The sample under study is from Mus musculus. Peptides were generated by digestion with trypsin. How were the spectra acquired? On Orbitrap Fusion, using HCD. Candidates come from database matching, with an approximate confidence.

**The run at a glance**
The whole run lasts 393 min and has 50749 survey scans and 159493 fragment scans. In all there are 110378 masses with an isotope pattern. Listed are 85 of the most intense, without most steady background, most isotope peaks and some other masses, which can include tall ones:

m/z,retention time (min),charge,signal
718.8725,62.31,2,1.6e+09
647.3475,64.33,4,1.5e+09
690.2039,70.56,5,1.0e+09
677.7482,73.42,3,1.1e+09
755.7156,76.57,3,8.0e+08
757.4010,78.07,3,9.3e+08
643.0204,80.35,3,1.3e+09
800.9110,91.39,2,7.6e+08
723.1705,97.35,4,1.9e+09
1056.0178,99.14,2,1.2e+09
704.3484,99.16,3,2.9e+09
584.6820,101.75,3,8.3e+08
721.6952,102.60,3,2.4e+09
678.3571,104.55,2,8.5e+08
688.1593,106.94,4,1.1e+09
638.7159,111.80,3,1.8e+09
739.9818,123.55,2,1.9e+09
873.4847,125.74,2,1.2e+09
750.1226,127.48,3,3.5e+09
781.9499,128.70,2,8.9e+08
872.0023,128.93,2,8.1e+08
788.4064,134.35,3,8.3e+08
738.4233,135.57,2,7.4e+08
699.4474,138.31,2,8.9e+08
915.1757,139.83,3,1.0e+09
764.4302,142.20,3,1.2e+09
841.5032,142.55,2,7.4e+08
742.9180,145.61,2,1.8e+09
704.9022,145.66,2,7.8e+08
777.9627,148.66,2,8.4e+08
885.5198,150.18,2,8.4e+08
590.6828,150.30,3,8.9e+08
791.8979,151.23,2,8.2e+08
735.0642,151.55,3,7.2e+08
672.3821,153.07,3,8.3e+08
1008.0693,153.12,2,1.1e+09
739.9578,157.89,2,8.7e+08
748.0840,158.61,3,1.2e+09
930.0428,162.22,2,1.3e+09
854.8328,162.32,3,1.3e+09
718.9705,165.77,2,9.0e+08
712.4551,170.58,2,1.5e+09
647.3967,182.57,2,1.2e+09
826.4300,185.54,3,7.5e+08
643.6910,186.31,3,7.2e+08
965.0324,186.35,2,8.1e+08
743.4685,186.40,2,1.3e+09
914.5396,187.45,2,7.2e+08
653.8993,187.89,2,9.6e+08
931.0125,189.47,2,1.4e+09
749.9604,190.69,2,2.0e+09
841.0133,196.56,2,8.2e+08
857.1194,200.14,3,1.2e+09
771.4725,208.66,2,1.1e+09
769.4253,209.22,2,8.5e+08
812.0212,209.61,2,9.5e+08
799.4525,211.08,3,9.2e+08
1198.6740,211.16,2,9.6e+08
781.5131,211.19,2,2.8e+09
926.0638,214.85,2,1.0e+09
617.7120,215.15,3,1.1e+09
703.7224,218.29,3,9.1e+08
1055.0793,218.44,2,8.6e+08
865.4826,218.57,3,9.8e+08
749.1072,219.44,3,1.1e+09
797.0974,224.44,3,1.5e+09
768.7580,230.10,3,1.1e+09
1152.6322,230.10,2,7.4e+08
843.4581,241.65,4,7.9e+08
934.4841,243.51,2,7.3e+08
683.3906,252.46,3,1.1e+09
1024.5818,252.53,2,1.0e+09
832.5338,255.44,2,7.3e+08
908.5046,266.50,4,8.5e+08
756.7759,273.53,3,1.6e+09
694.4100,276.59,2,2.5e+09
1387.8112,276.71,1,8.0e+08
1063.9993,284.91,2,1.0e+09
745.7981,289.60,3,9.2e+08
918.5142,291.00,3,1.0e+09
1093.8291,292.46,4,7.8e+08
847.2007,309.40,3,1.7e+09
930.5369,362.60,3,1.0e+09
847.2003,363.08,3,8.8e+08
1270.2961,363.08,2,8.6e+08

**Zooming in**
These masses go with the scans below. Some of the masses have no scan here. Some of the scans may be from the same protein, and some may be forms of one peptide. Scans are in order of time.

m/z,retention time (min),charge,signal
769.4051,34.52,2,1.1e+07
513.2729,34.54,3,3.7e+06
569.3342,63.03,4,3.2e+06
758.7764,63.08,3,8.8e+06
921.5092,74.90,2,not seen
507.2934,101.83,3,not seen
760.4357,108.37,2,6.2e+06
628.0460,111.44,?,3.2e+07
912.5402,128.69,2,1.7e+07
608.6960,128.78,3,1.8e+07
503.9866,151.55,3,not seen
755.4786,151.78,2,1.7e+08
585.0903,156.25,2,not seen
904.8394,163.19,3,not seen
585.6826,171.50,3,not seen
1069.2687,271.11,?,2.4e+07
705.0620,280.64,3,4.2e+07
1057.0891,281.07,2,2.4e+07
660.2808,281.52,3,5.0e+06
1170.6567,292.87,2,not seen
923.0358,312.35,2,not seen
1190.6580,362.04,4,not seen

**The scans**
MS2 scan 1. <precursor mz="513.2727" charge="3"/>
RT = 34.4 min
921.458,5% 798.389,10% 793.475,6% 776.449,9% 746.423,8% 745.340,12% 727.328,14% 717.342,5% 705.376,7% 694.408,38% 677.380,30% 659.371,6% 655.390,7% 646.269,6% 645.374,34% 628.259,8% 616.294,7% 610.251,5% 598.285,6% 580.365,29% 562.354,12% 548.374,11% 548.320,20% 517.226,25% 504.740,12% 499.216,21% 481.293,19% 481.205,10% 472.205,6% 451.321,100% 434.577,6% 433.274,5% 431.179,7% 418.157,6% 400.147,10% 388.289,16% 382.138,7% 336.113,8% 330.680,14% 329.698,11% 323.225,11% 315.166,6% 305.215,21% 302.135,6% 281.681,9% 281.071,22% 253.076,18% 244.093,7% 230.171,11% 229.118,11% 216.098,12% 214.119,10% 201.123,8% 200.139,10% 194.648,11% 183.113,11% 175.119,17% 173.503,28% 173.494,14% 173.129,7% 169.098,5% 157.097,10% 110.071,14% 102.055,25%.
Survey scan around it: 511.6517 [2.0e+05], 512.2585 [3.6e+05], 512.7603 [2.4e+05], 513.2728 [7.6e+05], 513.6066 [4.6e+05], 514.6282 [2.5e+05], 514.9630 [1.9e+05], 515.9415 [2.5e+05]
Top candidate: VGGTSDVEVNEK(+304.21) [99%]
Source protein: 60 kDa heat shock protein, mitochondrial (Hspd1, P63038)
Fragment ions: {"451.321": "y1", "580.365": "y2", "694.408": "y3", "793.475": "y4", "157.097": "b2", "214.119": "b3", "315.166": "b4", "517.226": "b6", "616.294": "b7", "745.340": "b8", "562.354": "y2-H2O", "281.681": "y2-H2O++", "677.380": "y3-NH3", "776.449": "y4-NH3", "499.216": "b6-H2O", "598.285": "b7-H2O", "727.328": "b8-H2O", "717.342": "a8", "216.098": "int(GGT)", "302.135": "int(SDV)", "431.179": "int(SDVE)", "472.205": "int(EVNE)", "102.055": "imm. E", "305.215": "whole tag"}

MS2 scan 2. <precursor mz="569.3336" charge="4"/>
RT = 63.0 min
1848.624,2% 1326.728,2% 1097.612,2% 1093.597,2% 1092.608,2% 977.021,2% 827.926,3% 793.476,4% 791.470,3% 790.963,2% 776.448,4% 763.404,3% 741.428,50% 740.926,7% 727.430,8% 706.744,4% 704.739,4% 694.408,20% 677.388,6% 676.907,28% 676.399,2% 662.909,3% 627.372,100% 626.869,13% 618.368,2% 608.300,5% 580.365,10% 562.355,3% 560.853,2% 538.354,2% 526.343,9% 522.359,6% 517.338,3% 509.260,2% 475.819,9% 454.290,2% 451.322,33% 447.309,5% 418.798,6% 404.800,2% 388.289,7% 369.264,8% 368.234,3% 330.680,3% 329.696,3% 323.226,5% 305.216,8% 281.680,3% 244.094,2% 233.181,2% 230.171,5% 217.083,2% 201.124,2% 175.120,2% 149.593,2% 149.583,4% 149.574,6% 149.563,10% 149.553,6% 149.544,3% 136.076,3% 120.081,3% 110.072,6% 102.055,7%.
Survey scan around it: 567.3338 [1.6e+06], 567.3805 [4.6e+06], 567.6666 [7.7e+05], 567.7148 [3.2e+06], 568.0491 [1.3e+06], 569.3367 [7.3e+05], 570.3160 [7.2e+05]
Against scan 1, this peptide measures about 736.51 Da heavier. Recurring here: that scan's y1, y2, y3 and y4.
Top candidate: (+304.21)-K(+304.21)VGGTSDVEVNEK(+304.21) [99%]
Source protein: 60 kDa heat shock protein, mitochondrial (Hspd1, P63038)
Fragment ions: {"451.322": "y1", "580.365": "y2", "694.408": "y3", "793.476": "y4", "369.264": "b1++", "418.798": "b2++", "447.309": "b3++", "475.819": "b4++", "526.343": "b5++", "627.372": "b7++", "676.907": "b8++", "741.428": "b9++", "790.963": "b10++", "562.355": "y2-H2O", "281.680": "y2-H2O++", "676.399": "y3-H2O", "677.388": "y3-NH3", "776.448": "y4-NH3", "517.338": "b5-H2O++", "560.853": "b6-H2O++", "618.368": "b7-H2O++", "244.094": "int(NE)", "102.055": "imm. E", "305.216": "whole tag", "791.470": "b10++ 13C"}

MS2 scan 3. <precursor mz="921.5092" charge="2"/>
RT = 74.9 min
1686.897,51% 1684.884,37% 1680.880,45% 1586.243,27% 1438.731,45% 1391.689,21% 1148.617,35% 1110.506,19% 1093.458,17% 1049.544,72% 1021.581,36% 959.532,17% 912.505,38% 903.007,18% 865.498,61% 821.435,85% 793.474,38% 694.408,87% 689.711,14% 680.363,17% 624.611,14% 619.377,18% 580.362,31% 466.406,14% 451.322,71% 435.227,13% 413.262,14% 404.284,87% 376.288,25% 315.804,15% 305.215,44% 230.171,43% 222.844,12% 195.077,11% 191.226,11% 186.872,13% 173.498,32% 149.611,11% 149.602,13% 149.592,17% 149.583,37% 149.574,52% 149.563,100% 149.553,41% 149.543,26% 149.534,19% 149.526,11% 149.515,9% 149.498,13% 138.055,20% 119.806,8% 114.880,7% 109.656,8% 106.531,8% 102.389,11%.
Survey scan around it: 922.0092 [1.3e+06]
Compared with scan 1, this peptide measures about 304.21 Da heavier. Shared peaks include that scan's y1, y2, y3 and y4. Moved by the same mass: scan 1's b4 to 619.377, b6 to 821.435, b8 to 1049.544.
Top candidate: (+304.21)-VGGTSDVEVNEK(+304.21) [99%]
Source protein: 60 kDa heat shock protein, mitochondrial (Hspd1, P63038)
Fragment ions: {"451.322": "y1", "580.362": "y2", "694.408": "y3", "793.474": "y4", "1021.581": "y6", "1438.731": "y11", "404.284": "b1", "619.377": "b4", "821.435": "b6", "1049.544": "b8", "1148.617": "b9", "1391.689": "b11", "376.288": "a1", "912.505": "precursor-H2O++", "305.215": "whole tag"}

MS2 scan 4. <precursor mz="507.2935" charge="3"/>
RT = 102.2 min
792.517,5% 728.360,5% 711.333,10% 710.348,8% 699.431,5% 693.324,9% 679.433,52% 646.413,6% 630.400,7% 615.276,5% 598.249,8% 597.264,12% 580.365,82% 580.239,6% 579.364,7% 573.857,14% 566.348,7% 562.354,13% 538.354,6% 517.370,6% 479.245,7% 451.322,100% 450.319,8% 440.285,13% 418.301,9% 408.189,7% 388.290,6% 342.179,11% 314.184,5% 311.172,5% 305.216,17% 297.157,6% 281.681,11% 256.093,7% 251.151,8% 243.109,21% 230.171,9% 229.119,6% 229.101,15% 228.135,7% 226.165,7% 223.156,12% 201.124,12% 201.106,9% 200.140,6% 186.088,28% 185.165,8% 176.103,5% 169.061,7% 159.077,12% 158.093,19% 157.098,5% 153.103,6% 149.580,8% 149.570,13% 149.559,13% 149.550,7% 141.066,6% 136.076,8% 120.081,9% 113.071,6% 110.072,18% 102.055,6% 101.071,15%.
Top candidate: NAGVEGSLIVEK(+304.21) [99%]
Source protein: 60 kDa heat shock protein, mitochondrial (Hspd1, P63038)
Fragment ions: {"451.322": "y1", "226.165": "y1++", "580.365": "y2", "679.433": "y3", "792.517": "y4", "186.088": "b2", "243.109": "b3", "342.179": "b4", "615.276": "b7", "728.360": "b8", "562.354": "y2-H2O", "281.681": "y2-H2O++", "169.061": "b2-NH3", "597.264": "b7-H2O", "598.249": "b7-NH3", "710.348": "b8-H2O", "711.333": "b8-NH3", "158.093": "a2", "314.184": "a4", "157.098": "int(GV)", "201.124": "int(SL)", "228.135": "int(AGV)", "229.119": "int(VE)", "102.055": "imm. E", "305.216": "whole tag"}

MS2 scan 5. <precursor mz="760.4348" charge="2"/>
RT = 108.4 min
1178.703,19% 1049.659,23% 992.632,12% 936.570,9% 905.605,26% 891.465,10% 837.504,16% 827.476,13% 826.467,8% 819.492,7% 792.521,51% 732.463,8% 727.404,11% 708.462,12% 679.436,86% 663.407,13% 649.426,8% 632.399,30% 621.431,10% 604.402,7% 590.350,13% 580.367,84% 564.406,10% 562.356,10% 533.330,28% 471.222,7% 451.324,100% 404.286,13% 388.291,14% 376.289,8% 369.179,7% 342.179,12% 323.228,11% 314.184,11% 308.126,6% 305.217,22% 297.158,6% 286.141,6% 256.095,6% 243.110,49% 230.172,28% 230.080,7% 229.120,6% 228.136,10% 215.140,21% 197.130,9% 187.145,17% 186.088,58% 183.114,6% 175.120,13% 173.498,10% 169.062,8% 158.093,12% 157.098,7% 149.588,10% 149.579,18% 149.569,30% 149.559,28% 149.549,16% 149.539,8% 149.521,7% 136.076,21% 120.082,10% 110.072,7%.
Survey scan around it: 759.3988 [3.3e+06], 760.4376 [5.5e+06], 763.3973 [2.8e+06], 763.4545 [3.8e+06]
The same neutral mass as scan 4, at another charge, but 6 min later. Recurring here: scan 4's b2, b3, b4, y1, y2, y3 and y4.
Top candidate: NAGVEGSLIVEK(+304.21) [99%]
Source protein: 60 kDa heat shock protein, mitochondrial (Hspd1, P63038)
Fragment ions: {"451.324": "y1", "580.367": "y2", "679.436": "y3", "792.521": "y4", "905.605": "y5", "992.632": "y6", "1049.659": "y7", "1178.703": "y8", "186.088": "b2", "243.110": "b3", "342.179": "b4", "471.222": "b5", "562.356": "y2-H2O", "169.062": "b2-NH3", "158.093": "a2", "314.184": "a4", "157.098": "int(GV)", "228.136": "int(AGV)", "229.120": "int(VE)", "286.141": "int(GVE)", "305.217": "whole tag"}

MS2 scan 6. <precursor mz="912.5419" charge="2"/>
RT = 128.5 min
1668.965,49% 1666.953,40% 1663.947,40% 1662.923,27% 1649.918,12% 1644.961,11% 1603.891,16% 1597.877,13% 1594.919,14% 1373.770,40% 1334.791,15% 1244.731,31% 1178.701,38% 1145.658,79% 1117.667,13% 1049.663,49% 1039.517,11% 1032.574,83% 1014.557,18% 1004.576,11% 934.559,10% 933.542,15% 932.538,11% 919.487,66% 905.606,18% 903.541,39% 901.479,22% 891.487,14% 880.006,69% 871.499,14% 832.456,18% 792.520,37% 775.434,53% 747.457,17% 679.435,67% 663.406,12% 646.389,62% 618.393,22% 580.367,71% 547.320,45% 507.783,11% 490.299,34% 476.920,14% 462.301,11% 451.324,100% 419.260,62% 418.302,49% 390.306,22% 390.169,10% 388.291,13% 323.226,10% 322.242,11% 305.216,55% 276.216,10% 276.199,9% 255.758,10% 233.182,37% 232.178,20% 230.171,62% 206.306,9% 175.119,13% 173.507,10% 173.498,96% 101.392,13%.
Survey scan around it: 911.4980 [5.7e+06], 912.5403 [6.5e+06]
Against scan 4, the neutral mass is about 304.21 Da heavier. Shared peaks include that scan's y1, y2, y3 and y4. Moved by the same mass: that scan's b2 to 490.299, b3 to 547.320, b4 to 646.389, b7 to 919.487, b8 to 1032.574.
Top candidate: (+304.21)-NAGVEGSLIVEK(+304.21) [99%]
Source protein: 60 kDa heat shock protein, mitochondrial (Hspd1, P63038)
Fragment ions: {"451.324": "y1", "580.367": "y2", "679.435": "y3", "792.520": "y4", "905.606": "y5", "1049.663": "y7", "1178.701": "y8", "1334.791": "y10", "419.260": "b1", "490.299": "b2", "547.320": "b3", "646.389": "b4", "775.434": "b5", "832.456": "b6", "919.487": "b7", "1032.574": "b8", "1145.658": "b9", "1244.731": "b10", "1373.770": "b11", "901.479": "b7-H2O", "1014.557": "b8-H2O", "462.301": "a2", "618.393": "a4", "891.487": "a7", "1004.576": "a8", "1117.667": "a9", "903.541": "precursor-H2O++", "305.216": "whole tag"}

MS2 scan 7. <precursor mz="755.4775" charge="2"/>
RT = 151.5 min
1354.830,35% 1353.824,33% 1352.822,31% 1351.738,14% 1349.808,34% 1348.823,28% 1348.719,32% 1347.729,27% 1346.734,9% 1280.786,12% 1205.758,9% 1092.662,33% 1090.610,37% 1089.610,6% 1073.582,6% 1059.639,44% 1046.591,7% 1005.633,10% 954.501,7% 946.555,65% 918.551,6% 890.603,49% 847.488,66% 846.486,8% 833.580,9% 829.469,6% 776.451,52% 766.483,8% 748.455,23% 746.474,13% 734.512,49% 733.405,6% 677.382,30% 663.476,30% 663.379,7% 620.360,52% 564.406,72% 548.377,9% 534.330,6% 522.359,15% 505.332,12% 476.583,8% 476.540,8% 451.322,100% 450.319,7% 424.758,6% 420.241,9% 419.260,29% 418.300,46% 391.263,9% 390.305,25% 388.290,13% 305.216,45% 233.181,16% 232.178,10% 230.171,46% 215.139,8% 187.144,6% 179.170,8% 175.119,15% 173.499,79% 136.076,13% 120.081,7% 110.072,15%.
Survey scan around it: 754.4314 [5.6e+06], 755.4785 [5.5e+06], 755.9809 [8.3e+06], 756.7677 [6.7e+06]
Top candidate: (+304.21)-LSDGVAVLK(+304.21) [99%]
Source protein: 60 kDa heat shock protein, mitochondrial (Hspd1, P63038)
Fragment ions: {"451.322": "y1", "564.406": "y2", "663.476": "y3", "734.512": "y4", "833.580": "y5", "890.603": "y6", "1005.633": "y7", "1092.662": "y8", "418.300": "b1", "505.332": "b2", "620.360": "b3", "677.382": "b4", "776.451": "b5", "847.488": "b6", "946.555": "b7", "1059.639": "b8", "390.305": "a1", "748.455": "a5", "746.474": "precursor-H2O++", "305.216": "whole tag"}

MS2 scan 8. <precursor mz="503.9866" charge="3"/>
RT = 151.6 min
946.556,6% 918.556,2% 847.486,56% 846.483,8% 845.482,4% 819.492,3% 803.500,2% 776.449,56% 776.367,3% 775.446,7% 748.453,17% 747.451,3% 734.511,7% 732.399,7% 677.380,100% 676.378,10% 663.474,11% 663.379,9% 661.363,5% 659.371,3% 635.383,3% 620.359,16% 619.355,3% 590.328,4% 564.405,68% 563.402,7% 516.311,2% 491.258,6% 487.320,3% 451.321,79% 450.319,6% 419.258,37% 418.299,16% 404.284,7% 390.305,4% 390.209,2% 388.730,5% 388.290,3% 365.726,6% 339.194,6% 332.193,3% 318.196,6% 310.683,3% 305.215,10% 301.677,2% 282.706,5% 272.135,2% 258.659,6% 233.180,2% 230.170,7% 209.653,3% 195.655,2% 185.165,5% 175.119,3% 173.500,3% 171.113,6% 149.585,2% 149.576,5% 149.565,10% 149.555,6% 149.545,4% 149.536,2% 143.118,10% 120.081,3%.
Same neutral mass as scan 7, at another charge and at about the same time. Shared peaks include scan 7's b4, b5, b6, b7, y1, y2, y3 and y4.
Top candidate: (+304.21)-LSDGVAVLK(+304.21) [99%]
Source protein: 60 kDa heat shock protein, mitochondrial (Hspd1, P63038)
Fragment ions: {"451.321": "y1", "564.405": "y2", "282.706": "y2++", "663.474": "y3", "734.511": "y4", "418.299": "b1", "620.359": "b3", "677.380": "b4", "776.449": "b5", "847.486": "b6", "946.556": "b7", "487.320": "b2-H2O", "659.371": "b4-H2O", "390.305": "a1", "748.453": "a5", "819.492": "a6", "918.556": "a7", "143.118": "int(VA-CO)", "171.113": "int(VA)", "305.215": "whole tag"}

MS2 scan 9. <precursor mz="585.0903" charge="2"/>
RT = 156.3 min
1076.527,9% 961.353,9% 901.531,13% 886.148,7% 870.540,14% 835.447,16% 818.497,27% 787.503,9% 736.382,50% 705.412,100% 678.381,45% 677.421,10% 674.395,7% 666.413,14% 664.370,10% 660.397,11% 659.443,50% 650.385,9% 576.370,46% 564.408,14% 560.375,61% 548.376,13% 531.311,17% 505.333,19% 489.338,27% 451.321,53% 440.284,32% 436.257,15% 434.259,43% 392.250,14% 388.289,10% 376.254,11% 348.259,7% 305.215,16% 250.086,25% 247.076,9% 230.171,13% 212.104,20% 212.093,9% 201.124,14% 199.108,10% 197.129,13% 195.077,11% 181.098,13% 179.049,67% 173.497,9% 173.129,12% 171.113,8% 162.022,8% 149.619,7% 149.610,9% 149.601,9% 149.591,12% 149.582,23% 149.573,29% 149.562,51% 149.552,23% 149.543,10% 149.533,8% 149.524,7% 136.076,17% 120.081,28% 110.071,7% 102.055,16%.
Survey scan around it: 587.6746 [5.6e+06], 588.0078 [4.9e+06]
Top candidate: unassigned

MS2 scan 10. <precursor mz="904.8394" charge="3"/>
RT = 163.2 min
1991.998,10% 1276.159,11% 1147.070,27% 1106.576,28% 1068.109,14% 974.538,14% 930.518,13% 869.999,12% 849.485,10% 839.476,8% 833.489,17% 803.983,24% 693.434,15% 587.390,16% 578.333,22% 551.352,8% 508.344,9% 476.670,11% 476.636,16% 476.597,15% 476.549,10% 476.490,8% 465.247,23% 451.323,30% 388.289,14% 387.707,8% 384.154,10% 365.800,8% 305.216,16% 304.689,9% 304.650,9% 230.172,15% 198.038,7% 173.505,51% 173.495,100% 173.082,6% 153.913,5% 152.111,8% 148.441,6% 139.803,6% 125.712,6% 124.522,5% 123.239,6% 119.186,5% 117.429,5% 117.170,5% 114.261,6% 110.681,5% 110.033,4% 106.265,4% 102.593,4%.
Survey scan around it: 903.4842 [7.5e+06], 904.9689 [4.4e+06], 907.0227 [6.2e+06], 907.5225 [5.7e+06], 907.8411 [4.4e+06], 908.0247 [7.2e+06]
Top candidate: (+304.21)-C(+57.02)IPALDSLK(+304.21)PANEDQ(+0.98)K(+304.21) [35%]; else (+304.21)-C(+57.02)IPALDSLK(+304.21)PAN(+0.98)EDQK(+304.21) [30%]; else something unlisted [35%]
Source protein: 60 kDa heat shock protein, mitochondrial (Hspd1, P63038), if the peptide is right
Fragment ions for the first candidate: {"451.323": "y1", "1106.576": "y7", "869.999": "y10++", "1068.109": "y14++", "465.247": "b1", "578.333": "b2", "974.538": "b6", "803.983": "b9++", "305.216": "whole tag"}

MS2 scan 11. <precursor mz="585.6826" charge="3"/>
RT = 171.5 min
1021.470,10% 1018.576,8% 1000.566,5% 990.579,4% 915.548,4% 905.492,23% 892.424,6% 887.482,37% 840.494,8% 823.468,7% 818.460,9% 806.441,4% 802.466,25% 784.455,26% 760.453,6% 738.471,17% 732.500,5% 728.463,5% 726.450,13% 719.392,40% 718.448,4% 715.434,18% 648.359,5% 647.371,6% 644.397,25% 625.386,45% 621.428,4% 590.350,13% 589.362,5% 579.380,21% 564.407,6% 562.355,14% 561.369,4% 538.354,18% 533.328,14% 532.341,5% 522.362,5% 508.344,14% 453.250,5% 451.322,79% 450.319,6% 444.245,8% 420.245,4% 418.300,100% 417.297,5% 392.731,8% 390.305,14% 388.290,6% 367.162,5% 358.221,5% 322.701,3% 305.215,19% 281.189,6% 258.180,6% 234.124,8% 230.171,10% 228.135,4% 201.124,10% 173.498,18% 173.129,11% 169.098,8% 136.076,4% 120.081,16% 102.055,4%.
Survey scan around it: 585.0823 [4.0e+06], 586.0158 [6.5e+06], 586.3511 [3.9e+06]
Top candidate: (+304.21)-IPEASLNFQK(+304.21) [99%]
Source protein: Centrosomal protein of 170 kDa protein B (Cep170b, Q80U49)
Fragment ions: {"451.322": "y1", "579.380": "y2", "726.450": "y3", "840.494": "y4", "418.300": "b1", "644.397": "b3", "715.434": "b4", "802.466": "b5", "915.548": "b6", "561.369": "y2-H2O", "562.355": "y2-NH3", "823.468": "y4-NH3", "784.455": "b5-H2O", "390.305": "a1", "173.129": "int(SL-CO)", "201.124": "int(SL)", "228.135": "int(LN)", "102.055": "imm. E", "120.081": "imm. F", "305.215": "whole tag"}

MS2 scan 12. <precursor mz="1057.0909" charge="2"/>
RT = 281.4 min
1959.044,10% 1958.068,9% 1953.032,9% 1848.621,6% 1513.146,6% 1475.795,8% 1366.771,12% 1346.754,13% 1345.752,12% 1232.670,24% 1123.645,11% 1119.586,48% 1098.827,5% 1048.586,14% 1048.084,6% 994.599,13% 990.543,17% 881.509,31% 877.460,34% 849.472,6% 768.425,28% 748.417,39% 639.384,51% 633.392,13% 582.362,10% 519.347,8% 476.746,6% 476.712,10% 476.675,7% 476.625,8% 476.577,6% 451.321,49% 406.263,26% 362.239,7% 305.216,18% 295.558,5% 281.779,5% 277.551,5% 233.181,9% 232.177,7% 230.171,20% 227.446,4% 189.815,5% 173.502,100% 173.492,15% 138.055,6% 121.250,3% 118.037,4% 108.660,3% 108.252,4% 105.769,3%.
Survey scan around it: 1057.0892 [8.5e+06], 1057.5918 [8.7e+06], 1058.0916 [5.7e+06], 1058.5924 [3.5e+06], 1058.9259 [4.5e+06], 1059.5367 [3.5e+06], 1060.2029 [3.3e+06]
Top candidate: (+304.21)-TLNDELEIIEGMK(+304.21) [99%]
Source protein: 60 kDa heat shock protein, mitochondrial (Hspd1, P63038)
Fragment ions: {"451.321": "y1", "582.362": "y2", "639.384": "y3", "768.425": "y4", "881.509": "y5", "994.599": "y6", "1123.645": "y7", "406.263": "b1", "519.347": "b2", "633.392": "b3", "748.417": "b4", "877.460": "b5", "990.543": "b6", "1119.586": "b7", "1232.670": "b8", "1345.752": "b9", "1048.084": "precursor-H2O++", "1048.586": "precursor-NH3++", "305.216": "whole tag", "1346.754": "b9 13C"}

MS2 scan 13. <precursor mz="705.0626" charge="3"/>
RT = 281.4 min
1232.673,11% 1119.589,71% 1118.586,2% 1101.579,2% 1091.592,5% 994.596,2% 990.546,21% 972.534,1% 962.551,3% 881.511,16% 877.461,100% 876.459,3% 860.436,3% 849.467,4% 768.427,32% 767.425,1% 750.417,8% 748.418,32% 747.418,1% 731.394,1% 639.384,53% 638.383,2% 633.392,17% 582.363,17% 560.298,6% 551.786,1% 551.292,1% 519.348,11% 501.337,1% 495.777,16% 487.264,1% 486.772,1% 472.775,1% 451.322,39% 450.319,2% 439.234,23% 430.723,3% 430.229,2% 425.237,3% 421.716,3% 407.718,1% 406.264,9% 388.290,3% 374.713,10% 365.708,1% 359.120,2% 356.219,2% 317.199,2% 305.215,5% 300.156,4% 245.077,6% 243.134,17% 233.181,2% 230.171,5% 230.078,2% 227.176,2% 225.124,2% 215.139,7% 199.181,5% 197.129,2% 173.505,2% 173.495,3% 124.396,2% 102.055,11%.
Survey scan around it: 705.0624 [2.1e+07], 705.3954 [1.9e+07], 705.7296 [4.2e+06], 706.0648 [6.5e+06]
Same neutral mass as scan 12, in a different charge state and at about the same time. Shared peaks include that scan's b7, b8, y1, y2, y3, y4, y5 and y6.
Top candidate: (+304.21)-TLNDELEIIEGMK(+304.21) [99%]
Source protein: 60 kDa heat shock protein, mitochondrial (Hspd1, P63038)
Fragment ions: {"451.322": "y1", "582.363": "y2", "639.384": "y3", "768.427": "y4", "881.511": "y5", "994.596": "y6", "406.264": "b1", "519.348": "b2", "633.392": "b3", "748.418": "b4", "877.461": "b5", "990.546": "b6", "1119.589": "b7", "1232.673": "b8", "750.417": "y4-H2O", "501.337": "b2-H2O", "731.394": "b4-NH3", "860.436": "b5-NH3", "972.534": "b6-H2O", "1101.579": "b7-H2O", "849.467": "a5", "962.551": "a6", "1091.592": "a7", "199.181": "int(II-CO)", "215.139": "int(EL-CO)", "225.124": "int(EL-H2O)", "227.176": "int(II)", "230.078": "int(ND)", "243.134": "int(EL)", "245.077": "int(DE)", "300.156": "int(IEG)", "356.219": "int(LEI)", "359.120": "int(NDE)", "102.055": "imm. E", "305.215": "whole tag"}

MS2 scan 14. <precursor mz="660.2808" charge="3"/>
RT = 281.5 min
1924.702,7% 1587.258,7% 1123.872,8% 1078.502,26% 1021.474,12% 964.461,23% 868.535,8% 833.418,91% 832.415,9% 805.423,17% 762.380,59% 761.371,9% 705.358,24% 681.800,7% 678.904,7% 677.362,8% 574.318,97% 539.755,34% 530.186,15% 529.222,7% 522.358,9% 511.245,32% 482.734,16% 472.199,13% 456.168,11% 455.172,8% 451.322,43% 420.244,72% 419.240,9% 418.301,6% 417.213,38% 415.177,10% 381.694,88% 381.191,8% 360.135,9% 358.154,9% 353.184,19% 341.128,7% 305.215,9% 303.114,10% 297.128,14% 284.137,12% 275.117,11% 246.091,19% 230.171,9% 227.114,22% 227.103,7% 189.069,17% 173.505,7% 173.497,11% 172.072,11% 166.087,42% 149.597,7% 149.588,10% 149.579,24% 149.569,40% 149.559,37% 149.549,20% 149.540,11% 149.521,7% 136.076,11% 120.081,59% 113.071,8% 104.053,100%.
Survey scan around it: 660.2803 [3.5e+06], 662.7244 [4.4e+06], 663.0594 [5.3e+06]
Top candidate: (+304.21)-DPGMGAMGGMGGGMGGGMF [99%]
Source protein: 60 kDa heat shock protein, mitochondrial (Hspd1, P63038)
Fragment ions: {"166.087": "y1", "297.128": "y2", "420.244": "b1", "574.318": "b3", "705.358": "b4", "762.380": "b5", "833.418": "b6", "964.461": "b7", "1021.474": "b8", "1078.502": "b9", "677.362": "a4", "805.423": "a6", "172.072": "int(GGG)", "189.069": "int(GM)", "246.091": "int(GMG)", "303.114": "int(GGMG)", "104.053": "imm. M", "120.081": "imm. F", "305.215": "whole tag"}

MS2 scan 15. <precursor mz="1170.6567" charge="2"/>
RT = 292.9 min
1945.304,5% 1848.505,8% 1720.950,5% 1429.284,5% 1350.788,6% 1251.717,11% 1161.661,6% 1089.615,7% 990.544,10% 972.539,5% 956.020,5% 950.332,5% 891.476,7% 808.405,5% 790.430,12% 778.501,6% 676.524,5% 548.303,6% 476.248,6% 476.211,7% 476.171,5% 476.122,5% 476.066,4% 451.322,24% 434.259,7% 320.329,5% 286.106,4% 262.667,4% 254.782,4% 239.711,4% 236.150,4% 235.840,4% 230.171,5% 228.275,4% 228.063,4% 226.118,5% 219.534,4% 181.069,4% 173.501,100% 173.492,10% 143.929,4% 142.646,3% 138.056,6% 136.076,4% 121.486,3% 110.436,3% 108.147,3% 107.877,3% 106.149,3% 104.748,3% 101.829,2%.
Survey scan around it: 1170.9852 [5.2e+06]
Top candidate: (+304.21)-ENIETVVTGSLDDLVK(+304.21) [99%]
Source protein: Superkiller complex protein 8 (Skic8, Q9ERF3)
Fragment ions: {"451.322": "y1", "778.501": "y4", "1251.717": "y9", "1350.788": "y10", "434.259": "b1", "548.303": "b2", "790.430": "b4", "891.476": "b5", "990.544": "b6", "1089.615": "b7", "972.539": "b6-H2O", "1161.661": "precursor-H2O++"}

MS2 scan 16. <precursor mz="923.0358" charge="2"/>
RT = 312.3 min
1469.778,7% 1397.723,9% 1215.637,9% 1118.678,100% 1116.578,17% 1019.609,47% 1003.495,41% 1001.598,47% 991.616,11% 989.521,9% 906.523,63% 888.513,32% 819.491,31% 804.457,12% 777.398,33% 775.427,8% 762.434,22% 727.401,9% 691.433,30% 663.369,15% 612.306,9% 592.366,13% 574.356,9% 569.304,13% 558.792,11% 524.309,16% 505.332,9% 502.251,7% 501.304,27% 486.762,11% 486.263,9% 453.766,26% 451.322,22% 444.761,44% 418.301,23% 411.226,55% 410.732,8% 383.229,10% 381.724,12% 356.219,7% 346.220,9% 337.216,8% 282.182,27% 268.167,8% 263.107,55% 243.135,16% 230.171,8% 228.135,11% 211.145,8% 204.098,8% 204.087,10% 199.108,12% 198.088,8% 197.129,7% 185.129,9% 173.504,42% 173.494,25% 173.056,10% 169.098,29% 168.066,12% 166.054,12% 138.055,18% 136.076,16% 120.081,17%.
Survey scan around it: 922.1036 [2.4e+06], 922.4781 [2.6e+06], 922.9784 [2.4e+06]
Top candidate: (+304.21)-ISSVQSIVPALEIAN [99%]
Source protein: 60 kDa heat shock protein, mitochondrial (Hspd1, P63038)
Fragment ions: {"204.098": "y2", "727.401": "y7", "418.301": "b1", "505.332": "b2", "592.366": "b3", "691.433": "b4", "819.491": "b5", "906.523": "b6", "1019.609": "b7", "1118.678": "b8", "574.356": "b3-H2O", "888.513": "b6-H2O", "1001.598": "b7-H2O", "991.616": "a7", "268.167": "int(VPA)", "282.182": "int(PAL)", "356.219": "int(LEI)", "411.226": "int(PALE)", "524.309": "int(PALEI)"}

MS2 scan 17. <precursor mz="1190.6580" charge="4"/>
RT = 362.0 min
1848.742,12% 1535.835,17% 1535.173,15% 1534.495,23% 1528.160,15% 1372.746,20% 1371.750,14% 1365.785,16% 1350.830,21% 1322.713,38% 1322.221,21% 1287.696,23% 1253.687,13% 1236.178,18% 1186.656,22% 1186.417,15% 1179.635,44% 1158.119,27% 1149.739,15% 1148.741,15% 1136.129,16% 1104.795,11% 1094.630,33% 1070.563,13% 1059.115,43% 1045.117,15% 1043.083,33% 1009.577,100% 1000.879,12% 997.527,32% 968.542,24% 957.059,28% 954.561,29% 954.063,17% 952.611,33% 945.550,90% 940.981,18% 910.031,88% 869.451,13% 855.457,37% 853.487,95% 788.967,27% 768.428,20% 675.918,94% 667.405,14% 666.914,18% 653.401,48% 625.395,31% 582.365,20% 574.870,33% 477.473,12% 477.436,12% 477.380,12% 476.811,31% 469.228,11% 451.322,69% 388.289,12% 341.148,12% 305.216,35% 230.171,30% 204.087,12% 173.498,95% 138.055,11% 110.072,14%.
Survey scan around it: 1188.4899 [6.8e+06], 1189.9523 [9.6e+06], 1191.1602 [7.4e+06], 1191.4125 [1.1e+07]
Top candidate: (+304.21)-QSK(+304.21)PVTTPEEIAQVATISAN(+0.98)GDK(+304.21)DIGNIISDAMK(+304.21) [95%]
Source protein: 60 kDa heat shock protein, mitochondrial (Hspd1, P63038)
Fragment ions: {"451.322": "y1", "582.365": "y2", "653.401": "y3", "768.428": "y4", "855.457": "y5", "968.542": "y6", "1365.785": "y10", "957.059": "y12++", "1043.083": "y14++", "1179.635": "y17++", "1236.178": "y18++", "1322.221": "y20++", "1371.750": "y21++", "952.611": "b3", "476.811": "b3++", "1148.741": "b5", "574.870": "b5++", "625.395": "b6++", "1350.830": "b7", "675.918": "b7++", "788.967": "b9++", "853.487": "b10++", "910.031": "b11++", "945.550": "b12++", "1009.577": "b13++", "1059.115": "b14++", "1094.630": "b15++", "666.914": "b7-H2O++", "667.405": "b7-NH3++", "1186.417": "precursor-NH3++++", "469.228": "int(PEEI)", "305.216": "whole tag", "1149.739": "b5 13C", "1322.713": "y20++ 13C"}

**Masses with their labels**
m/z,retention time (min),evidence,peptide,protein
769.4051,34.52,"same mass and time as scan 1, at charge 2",VGGTSDVEVNEK(+304.21),Hspd1
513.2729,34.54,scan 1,VGGTSDVEVNEK(+304.21),Hspd1
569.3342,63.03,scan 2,(+304.21)-K(+304.21)VGGTSDVEVNEK(+304.21),Hspd1
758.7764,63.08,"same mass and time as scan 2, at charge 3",(+304.21)-K(+304.21)VGGTSDVEVNEK(+304.21),Hspd1
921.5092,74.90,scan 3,(+304.21)-VGGTSDVEVNEK(+304.21),Hspd1
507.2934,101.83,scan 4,NAGVEGSLIVEK(+304.21),Hspd1
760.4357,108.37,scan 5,NAGVEGSLIVEK(+304.21),Hspd1
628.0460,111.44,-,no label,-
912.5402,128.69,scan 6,(+304.21)-NAGVEGSLIVEK(+304.21),Hspd1
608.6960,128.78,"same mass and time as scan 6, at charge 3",(+304.21)-NAGVEGSLIVEK(+304.21),Hspd1
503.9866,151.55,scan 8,(+304.21)-LSDGVAVLK(+304.21),Hspd1
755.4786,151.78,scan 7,(+304.21)-LSDGVAVLK(+304.21),Hspd1
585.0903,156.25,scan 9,no label,-
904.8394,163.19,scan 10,(+304.21)-C(+57.02)IPALDSLK(+304.21)PANEDQ(+0.98)K(+304.21) (only a guess),"Hspd1, if the peptide is right"
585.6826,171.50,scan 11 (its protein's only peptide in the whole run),(+304.21)-IPEASLNFQK(+304.21),Cep170b (rests on one peptide)
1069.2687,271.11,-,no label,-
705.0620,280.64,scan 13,(+304.21)-TLNDELEIIEGMK(+304.21),Hspd1
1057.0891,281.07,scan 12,(+304.21)-TLNDELEIIEGMK(+304.21),Hspd1
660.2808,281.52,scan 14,(+304.21)-DPGMGAMGGMGGGMGGGMF,Hspd1
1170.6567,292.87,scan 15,(+304.21)-ENIETVVTGSLDDLVK(+304.21),Skic8
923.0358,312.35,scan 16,(+304.21)-ISSVQSIVPALEIAN,Hspd1
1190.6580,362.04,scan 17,(+304.21)-QSK(+304.21)PVTTPEEIAQVATISAN(+0.98)GDK(+304.21)DIGNIISDAMK(+304.21),Hspd1

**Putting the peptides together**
- Scans 1, 2, 3, 4, 5, 6, 7, 8, 12, 13, 14, 16 and 17: 8 peptides of 60 kDa heat shock protein, mitochondrial (Hspd1, P63038). These scans cover residues 158-191, 206-218, 251-265, 397-417, 482-493 and 555-573 of its 573 residues. Scan 10 may belong here too.